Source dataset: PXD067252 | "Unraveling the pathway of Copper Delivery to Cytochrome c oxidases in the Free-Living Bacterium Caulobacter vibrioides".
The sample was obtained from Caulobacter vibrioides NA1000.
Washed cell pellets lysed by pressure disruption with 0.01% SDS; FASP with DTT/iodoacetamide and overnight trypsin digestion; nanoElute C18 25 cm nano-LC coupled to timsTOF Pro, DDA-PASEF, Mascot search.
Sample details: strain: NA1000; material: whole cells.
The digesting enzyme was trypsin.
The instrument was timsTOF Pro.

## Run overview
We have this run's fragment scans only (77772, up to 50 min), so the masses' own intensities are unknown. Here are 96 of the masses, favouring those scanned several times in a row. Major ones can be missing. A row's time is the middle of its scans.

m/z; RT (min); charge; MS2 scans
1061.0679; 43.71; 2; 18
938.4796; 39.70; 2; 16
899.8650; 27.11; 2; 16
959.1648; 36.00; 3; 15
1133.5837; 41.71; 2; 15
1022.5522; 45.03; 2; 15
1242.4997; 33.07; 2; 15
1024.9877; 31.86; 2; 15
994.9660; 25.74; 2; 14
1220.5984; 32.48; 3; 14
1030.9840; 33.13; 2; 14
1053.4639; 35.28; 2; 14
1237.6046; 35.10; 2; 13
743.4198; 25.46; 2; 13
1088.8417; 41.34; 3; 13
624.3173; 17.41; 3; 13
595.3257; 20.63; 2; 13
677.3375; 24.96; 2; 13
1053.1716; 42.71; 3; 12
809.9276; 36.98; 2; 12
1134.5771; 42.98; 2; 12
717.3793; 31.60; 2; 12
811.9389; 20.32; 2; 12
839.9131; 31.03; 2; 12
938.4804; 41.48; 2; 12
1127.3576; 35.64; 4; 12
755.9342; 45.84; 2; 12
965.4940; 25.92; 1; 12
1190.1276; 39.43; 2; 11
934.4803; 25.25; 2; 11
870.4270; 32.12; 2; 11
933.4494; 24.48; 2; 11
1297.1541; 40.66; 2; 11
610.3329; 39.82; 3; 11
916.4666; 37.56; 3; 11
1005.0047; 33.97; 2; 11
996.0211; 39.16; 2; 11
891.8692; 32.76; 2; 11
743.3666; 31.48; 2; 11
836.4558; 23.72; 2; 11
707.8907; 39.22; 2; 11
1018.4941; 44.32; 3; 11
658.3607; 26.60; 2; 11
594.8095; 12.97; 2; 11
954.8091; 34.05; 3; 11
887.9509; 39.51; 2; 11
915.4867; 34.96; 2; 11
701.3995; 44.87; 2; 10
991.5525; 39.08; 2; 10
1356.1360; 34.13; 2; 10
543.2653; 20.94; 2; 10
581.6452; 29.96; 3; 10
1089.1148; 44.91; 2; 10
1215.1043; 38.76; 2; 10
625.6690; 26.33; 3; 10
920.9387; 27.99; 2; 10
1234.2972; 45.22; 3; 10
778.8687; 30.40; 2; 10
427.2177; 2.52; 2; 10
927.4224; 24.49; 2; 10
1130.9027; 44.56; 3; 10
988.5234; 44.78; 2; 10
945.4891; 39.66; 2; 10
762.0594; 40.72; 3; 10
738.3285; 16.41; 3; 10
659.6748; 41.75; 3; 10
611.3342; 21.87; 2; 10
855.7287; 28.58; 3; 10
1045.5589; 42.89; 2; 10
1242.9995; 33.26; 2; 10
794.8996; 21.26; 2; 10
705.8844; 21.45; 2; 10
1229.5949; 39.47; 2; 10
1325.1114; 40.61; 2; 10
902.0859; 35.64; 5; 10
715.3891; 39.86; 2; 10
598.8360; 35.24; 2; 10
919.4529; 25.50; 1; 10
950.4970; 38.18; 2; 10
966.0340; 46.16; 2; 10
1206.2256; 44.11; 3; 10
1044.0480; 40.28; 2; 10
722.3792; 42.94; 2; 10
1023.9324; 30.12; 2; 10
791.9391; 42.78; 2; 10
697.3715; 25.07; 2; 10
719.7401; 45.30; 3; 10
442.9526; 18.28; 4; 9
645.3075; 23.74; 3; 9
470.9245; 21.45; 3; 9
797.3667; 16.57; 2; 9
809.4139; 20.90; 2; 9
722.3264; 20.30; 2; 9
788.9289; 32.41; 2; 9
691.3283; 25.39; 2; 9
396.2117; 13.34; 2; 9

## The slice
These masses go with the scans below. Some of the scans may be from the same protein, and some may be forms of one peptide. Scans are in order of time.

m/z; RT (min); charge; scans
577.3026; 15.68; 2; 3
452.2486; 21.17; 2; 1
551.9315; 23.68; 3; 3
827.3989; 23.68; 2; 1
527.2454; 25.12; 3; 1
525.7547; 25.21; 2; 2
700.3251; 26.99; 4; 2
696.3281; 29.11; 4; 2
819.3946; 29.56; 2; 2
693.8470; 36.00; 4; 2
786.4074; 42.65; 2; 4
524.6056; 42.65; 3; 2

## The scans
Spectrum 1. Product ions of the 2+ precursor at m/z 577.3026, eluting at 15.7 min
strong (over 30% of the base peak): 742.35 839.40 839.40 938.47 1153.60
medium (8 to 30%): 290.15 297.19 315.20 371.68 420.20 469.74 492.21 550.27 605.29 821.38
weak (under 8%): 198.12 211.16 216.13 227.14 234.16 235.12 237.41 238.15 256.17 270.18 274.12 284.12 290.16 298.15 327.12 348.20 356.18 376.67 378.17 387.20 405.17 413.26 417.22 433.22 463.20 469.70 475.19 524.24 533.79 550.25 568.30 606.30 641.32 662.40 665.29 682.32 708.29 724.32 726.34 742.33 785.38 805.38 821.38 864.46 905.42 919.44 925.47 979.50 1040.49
Possible identities: {"SKVPHLSDDR": "confident, 99%"}
Source protein: Histidine ammonia-lyase (hutH, B8H2S1)
Peak labels:
- y(2), 290.15
- y(3), 405.17
- y(4), 492.21
- y(5), 605.29
- y(6), 742.35
- y(6)++, 371.68
- y(7), 839.40
- y(7)++, 420.20
- y(8), 938.47
- y(8)++, 469.74
- y(9)++, 533.79
- b(2), 216.13
- b(3), 315.20
- b(6), 662.40
- b(8), 864.46
- b(9), 979.50
- y(7)-H2O, 821.38
- b(2)-H2O, 198.12
- b(3)-H2O, 297.19
- prec-H2O++, 568.30
- prec, 1153.60
- int PH, 235.12
- int PHL, 348.20
- int PHLSD, 550.27
- int PHLSDD, 665.29

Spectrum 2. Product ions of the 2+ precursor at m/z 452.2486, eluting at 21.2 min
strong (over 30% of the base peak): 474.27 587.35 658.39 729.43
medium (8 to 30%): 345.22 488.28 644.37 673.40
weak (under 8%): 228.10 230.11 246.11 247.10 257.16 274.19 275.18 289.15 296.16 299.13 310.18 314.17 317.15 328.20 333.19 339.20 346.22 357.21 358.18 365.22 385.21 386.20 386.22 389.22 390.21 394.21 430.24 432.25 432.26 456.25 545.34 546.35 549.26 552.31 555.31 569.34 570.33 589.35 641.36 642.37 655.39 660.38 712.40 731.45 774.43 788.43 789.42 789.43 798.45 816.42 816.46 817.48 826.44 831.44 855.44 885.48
Possible identities: {"SSAALEAVR": "confident, 99%"}
Source protein: Histidine ammonia-lyase (hutH, B8H2S1)
Peak labels:
- y(2), 274.19
- y(3), 345.22
- y(4), 474.27
- y(5), 587.35
- y(6), 658.39
- y(7), 729.43
- y(7)++, 365.22
- y(8), 816.46
- b(3), 246.11
- b(4), 317.15
- y(2)-NH3, 257.16
- y(3)-NH3, 328.20
- y(5)-H2O, 569.34
- y(5)-NH3, 570.33
- y(6)-NH3, 641.36
- y(7)-NH3, 712.40
- y(8)-H2O, 798.45
- b(3)-H2O, 228.10
- b(4)-H2O, 299.13
- int SAA, 230.11
- int ALE, 314.17
- int AALE, 385.21

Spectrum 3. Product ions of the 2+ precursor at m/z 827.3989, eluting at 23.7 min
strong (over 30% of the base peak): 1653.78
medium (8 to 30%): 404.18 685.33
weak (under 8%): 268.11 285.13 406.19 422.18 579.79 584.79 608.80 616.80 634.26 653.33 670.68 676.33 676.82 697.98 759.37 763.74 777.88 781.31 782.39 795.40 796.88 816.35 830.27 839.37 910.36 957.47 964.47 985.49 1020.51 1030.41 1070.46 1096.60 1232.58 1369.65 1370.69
Possible identities: {"HFHPDM(ox)EAANTLVR": "probable, 90%"}
Source protein: Histidine ammonia-lyase (hutH, B8H2S1)
Peak labels:
- y(9), 1020.51
- y(11), 1232.58
- y(11)++, 616.80
- y(12), 1369.65
- y(12)++, 685.33
- b(2), 285.13
- b(5), 634.26
- b(6), 781.31
- b(7), 910.36
- y(12)-CH4SO++, 653.33
- y(12)-H2O++, 676.33
- y(12)-NH3++, 676.82
- b(3)-H2O, 404.18
- prec-CH4SO++, 795.40
- prec, 1653.78

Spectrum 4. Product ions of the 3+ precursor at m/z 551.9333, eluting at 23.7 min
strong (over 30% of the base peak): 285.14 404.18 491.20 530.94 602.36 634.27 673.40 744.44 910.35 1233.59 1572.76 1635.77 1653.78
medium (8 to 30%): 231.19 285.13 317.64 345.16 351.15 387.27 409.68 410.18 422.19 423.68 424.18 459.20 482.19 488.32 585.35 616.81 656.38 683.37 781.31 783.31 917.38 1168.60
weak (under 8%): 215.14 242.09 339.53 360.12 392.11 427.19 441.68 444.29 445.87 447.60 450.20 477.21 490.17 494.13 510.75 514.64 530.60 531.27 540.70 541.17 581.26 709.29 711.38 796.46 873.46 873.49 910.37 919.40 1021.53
The same neutral mass as scan 3, at another charge and at about the same time. Shared peaks include that scan's b(2), b(5), b(6), b(7) and y(11)++.
Possible identities: {"HFHPDM(ox)EAANTLVR": "confident, 99%"}
Source protein: Histidine ammonia-lyase (hutH, B8H2S1)
Peak labels:
- y(3), 387.27
- y(4), 488.32
- y(5), 602.36
- y(6), 673.40
- y(7), 744.44
- y(8), 873.49
- y(9)++, 510.75
- y(11)++, 616.81
- b(2), 285.13
- b(3), 422.19
- b(5), 634.27
- b(5)++, 317.64
- b(6), 781.31
- b(7), 910.35
- b(8)++, 491.20
- y(6)-NH3, 656.38
- y(11)-CH4SO, 1168.60
- b(3)-H2O, 404.18
- b(8)-H2O++, 482.19
- prec-CH4SO+++, 530.60
- prec, 1653.78
- int PDM(ox), 360.12
- int DM(ox)E, 392.11

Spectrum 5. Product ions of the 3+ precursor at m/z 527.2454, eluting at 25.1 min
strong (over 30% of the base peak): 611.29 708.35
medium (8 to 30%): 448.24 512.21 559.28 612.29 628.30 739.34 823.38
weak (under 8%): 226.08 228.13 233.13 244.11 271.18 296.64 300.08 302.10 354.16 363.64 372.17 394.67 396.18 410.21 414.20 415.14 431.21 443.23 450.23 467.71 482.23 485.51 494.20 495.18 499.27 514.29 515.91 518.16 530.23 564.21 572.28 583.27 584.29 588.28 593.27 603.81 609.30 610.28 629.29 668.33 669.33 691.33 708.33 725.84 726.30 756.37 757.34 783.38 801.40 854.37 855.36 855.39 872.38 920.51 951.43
Possible identities: {"EDERVQDPYC(cam)LR": "confident, 99%"}
Source protein: Histidine ammonia-lyase (hutH, B8H2S1)
Peak labels:
- y(3), 448.24
- y(4), 611.29
- y(5), 708.35
- y(6), 823.38
- y(7), 951.43
- y(9)++, 603.81
- y(10)++, 668.33
- y(11)++, 725.84
- b(4), 530.23
- b(5), 629.29
- b(6), 757.34
- b(7), 872.38
- y(2)-NH3, 271.18
- y(3)-NH3, 431.21
- y(5)-NH3, 691.33
- y(7)-NH3++, 467.71
- b(4)-H2O, 512.21
- b(6)-H2O, 739.34
- b(7)-H2O, 854.37
- b(7)-NH3, 855.36

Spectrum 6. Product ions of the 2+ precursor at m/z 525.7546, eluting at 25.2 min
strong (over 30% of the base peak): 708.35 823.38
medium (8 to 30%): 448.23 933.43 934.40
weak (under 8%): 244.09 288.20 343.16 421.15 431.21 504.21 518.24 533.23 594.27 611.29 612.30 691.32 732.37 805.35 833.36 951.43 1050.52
Relative to scan 5, this peptide measures about 529.22 Da lighter. Shared peaks include that scan's y(3), y(4), y(5), y(6) and y(7). Moved by the same mass: scan 5's b(7) to 343.16 (b(3) here).
Possible identities: {"VQDPYC(cam)LR": "confident, 99%"}
Source protein: Histidine ammonia-lyase (hutH, B8H2S1)
Peak labels:
- y(2), 288.20
- y(3), 448.23
- y(4), 611.29
- y(5), 708.35
- y(6), 823.38
- y(7), 951.43
- b(3), 343.16
- y(3)-NH3, 431.21
- y(4)-NH3, 594.27
- y(5)-NH3, 691.32
- y(6)-H2O, 805.35
- y(7)-H2O, 933.43
- y(7)-NH3, 934.40
- int QD, 244.09
- int PYC(cam), 421.15

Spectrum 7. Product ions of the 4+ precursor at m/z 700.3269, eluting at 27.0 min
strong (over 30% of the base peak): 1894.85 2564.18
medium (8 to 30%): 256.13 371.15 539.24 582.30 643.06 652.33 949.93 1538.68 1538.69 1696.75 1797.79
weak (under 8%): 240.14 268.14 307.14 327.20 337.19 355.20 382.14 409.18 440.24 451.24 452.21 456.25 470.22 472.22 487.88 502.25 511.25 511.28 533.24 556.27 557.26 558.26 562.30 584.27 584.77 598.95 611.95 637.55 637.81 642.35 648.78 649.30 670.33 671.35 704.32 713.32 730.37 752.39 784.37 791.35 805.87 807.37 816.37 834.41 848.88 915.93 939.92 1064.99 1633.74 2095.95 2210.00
Possible identities: {"AYPASVDSIPTSANQEDHVSM(ox)AAHGAR": "confident, 99%"}
Source protein: Histidine ammonia-lyase (hutH, B8H2S1)
Peak labels:
- y(4), 440.24
- y(5), 511.28
- y(6), 582.30
- y(8), 816.37
- y(11)++, 584.27
- y(12)++, 648.78
- y(14), 1538.68
- y(16), 1696.75
- y(16)++, 848.88
- y(17), 1797.79
- y(18), 1894.85
- y(21), 2210.00
- y(25), 2564.18
- b(7), 704.32
- b(8), 791.35
- y(8)-CH4SO, 752.39
- b(5)-H2O, 472.22
- int PAS, 256.13
- int PASV, 355.20
- int PASVD, 470.22
- int PASVDS, 557.26

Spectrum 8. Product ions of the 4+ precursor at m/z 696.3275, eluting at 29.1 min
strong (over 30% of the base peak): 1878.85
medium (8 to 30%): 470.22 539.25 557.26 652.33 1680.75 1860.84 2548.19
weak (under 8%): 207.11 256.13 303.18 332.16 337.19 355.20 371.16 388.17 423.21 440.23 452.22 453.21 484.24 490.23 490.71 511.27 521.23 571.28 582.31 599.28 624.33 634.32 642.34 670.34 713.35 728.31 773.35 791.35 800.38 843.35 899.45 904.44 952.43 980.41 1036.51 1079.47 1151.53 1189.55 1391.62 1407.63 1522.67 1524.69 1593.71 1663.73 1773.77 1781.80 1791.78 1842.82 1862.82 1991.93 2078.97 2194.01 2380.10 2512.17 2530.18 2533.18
Relative to scan 7, this peptide measures about 16.00 Da lighter. Shared peaks include scan 7's b(8), y(4), y(5) and y(6). Shifted by that mass: that scan's y(8) to 800.38, y(14) to 1522.67, y(16) to 1680.75, y(17) to 1781.80, y(18) to 1878.85.
Possible identities: {"AYPASVDSIPTSANQEDHVSMAAHGAR": "confident, 99%"}
Source protein: Histidine ammonia-lyase (hutH, B8H2S1)
Peak labels:
- y(3), 303.18
- y(4), 440.23
- y(5), 511.27
- y(6), 582.31
- y(7), 713.35
- y(8), 800.38
- y(9), 899.45
- y(10), 1036.51
- y(11), 1151.53
- y(13)+++, 470.22
- y(14), 1522.67
- y(15), 1593.71
- y(16), 1680.75
- y(17), 1781.80
- y(18), 1878.85
- y(19), 1991.93
- y(20), 2078.97
- y(21), 2194.01
- y(23), 2380.10
- y(25), 2548.19
- b(3), 332.16
- b(5), 490.23
- b(8), 791.35
- b(9), 904.44
- b(12), 1189.55
- y(4)-NH3, 423.21
- y(13)-NH3, 1391.62
- y(16)-NH3, 1663.73
- y(18)-H2O, 1860.84
- y(25)-H2O, 2530.18
- b(6)-H2O, 571.28
- b(8)-H2O, 773.35
- a(2), 207.11
- int PAS, 256.13
- int PASV, 355.20
- int PASVDS, 557.26
- int PTSANQ, 599.28

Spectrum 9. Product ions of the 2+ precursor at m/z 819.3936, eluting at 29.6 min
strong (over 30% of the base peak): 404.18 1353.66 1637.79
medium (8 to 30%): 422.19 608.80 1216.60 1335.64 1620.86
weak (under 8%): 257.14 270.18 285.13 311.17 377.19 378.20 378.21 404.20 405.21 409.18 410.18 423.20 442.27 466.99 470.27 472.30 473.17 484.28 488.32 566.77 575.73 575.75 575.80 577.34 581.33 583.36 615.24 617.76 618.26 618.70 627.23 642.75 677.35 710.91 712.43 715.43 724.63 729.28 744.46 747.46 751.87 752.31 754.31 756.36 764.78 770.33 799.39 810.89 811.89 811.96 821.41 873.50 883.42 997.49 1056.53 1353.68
Against scan 4, the neutral mass is about 16.01 Da lighter. Shared peaks include scan 4's b(2), b(3) and y(4). Shifted by that mass, divided by the ion's charge: scan 4's y(11)++ to 608.80.
Possible identities: {"HFHPDMEAANTLVR": "possible, 60%", "anything else": "possible, 40%"}
Source protein: Histidine ammonia-lyase (hutH, B8H2S1), if the peptide is right
Peak labels:
- y(4), 488.32
- y(11), 1216.60
- y(11)++, 608.80
- y(12), 1353.66
- b(2), 285.13
- b(3), 422.19
- b(10)++, 575.73
- y(12)-H2O, 1335.64
- b(3)-H2O, 404.18
- b(11)-NH3++, 617.76
- a(2), 257.14
- prec-NH3++, 810.89
- prec, 1637.79
- int PDME, 473.17
- int PDMEAA, 615.24
- b(11)-NH3++ iso1, 618.26

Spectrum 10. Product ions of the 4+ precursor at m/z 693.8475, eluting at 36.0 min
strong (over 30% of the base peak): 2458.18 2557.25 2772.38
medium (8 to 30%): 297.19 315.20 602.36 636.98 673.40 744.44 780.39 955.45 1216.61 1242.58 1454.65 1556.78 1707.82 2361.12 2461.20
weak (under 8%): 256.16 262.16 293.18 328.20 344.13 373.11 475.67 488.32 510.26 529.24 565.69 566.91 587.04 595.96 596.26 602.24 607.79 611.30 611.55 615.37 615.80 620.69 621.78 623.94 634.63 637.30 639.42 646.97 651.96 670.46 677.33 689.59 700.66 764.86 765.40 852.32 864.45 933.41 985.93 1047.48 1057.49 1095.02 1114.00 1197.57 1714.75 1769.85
Compared with scan 1, the neutral mass is about 1618.77 Da heavier. The peaks in common include scan 1's b(3) and b(8). Shifted by that mass: that scan's y(6) to 2361.12 (y(20) here), y(7) to 2458.18 (y(21) here), y(8) to 2557.25 (y(22) here).
Possible identities: {"SKVPHLSDDRHFHPDMEAANTLVR": "probable, 90%"}
Source protein: Histidine ammonia-lyase (hutH, B8H2S1)
Peak labels:
- y(4), 488.32
- y(5), 602.36
- y(6), 673.40
- y(7), 744.44
- y(11), 1216.61
- y(12)++, 677.33
- y(16)+++, 636.98
- y(20), 2361.12
- y(21), 2458.18
- y(22), 2557.25
- b(3), 315.20
- b(8), 864.45
- b(13), 1556.78
- b(18)+++, 700.66
- y(6)-H2O++, 328.20
- y(18)-NH3++, 1047.48
- b(3)-H2O, 297.19
- prec-NH3++++, 689.59
- prec, 2772.38

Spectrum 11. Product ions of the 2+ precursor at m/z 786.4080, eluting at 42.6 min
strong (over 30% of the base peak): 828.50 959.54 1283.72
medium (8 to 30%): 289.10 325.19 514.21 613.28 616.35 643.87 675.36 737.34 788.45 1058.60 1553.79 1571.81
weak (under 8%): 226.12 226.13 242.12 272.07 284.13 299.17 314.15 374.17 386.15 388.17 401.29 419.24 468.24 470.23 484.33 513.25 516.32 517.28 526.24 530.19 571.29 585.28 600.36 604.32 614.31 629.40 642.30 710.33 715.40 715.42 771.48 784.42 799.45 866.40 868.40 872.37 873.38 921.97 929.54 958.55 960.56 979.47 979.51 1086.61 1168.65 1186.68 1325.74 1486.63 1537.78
Possible identities: {"C(cam)QPQVMGAALDILR": "confident, 99%"}
Source protein: Histidine ammonia-lyase (hutH, B8H2S1)
Peak labels:
- y(3), 401.29
- y(4), 516.32
- y(5), 629.40
- y(7), 771.48
- y(8), 828.50
- y(9), 959.54
- y(10), 1058.60
- y(12), 1283.72
- b(2), 289.10
- b(3), 386.15
- b(4), 514.21
- b(5), 613.28
- b(8), 872.37
- y(11)-H2O, 1168.65
- b(2)-NH3, 272.07
- prec, 1571.81
- int QP, 226.12
- int PQV, 325.19
Apparently also in the isolation window: MNPDAITLVVVADGR [z=2] - y(5) 517.28, y(6) 616.35, y(9) 929.54, y(13) 1325.74

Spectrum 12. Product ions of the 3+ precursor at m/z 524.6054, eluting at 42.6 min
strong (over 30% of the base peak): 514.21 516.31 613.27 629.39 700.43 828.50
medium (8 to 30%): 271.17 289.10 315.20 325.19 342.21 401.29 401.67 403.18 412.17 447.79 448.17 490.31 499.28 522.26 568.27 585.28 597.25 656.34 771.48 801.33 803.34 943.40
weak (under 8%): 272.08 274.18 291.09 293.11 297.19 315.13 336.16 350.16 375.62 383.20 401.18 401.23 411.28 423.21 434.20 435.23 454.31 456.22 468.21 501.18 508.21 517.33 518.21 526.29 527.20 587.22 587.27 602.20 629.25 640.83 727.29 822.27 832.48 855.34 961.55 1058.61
The same neutral mass as scan 11, in a different charge state and at about the same time. The peaks in common include that scan's b(4), b(5), y(3), y(4), y(5), y(7), y(8) and y(10).
Possible identities: {"C(cam)QPQVMGAALDILR": "confident, 99%"}
Source protein: Histidine ammonia-lyase (hutH, B8H2S1)
Peak labels:
- y(3), 401.29
- y(4), 516.31
- y(5), 629.39
- y(5)++, 315.20
- y(6), 700.43
- y(7), 771.48
- y(8), 828.50
- y(10), 1058.61
- b(2), 289.10
- b(4), 514.21
- b(5), 613.27
- b(7), 801.33
- b(9), 943.40
- y(2)-NH3, 271.17
- y(4)-NH3, 499.28
- y(6)-NH3++, 342.21
- b(6)-NH3, 727.29
- b(8)-NH3, 855.34
- a(5), 585.28
- int PQV, 325.19

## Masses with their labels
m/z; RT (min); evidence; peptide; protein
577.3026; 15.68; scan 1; SKVPHLSDDR; hutH
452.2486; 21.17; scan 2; SSAALEAVR; hutH
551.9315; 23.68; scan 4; HFHPDM(ox)EAANTLVR; hutH
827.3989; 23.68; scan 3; HFHPDM(ox)EAANTLVR; hutH
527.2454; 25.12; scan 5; EDERVQDPYC(cam)LR; hutH
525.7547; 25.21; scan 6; VQDPYC(cam)LR; hutH
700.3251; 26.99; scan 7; AYPASVDSIPTSANQEDHVSM(ox)AAHGAR; hutH
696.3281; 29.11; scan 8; AYPASVDSIPTSANQEDHVSMAAHGAR; hutH
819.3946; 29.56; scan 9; HFHPDMEAANTLVR (uncertain); hutH, if the peptide is right
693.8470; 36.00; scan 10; SKVPHLSDDRHFHPDMEAANTLVR; hutH
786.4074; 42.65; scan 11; C(cam)QPQVMGAALDILR; hutH
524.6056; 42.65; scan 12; C(cam)QPQVMGAALDILR; hutH

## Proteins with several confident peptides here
- Scans 1, 2, 3, 4, 5, 6, 7, 8, 10, 11 and 12: 8 peptides of Histidine ammonia-lyase (hutH, B8H2S1). These scans cover residues 276-301, 403-429, 461-469 and 474-497 of its 513 residues. Scan 9 may belong here too.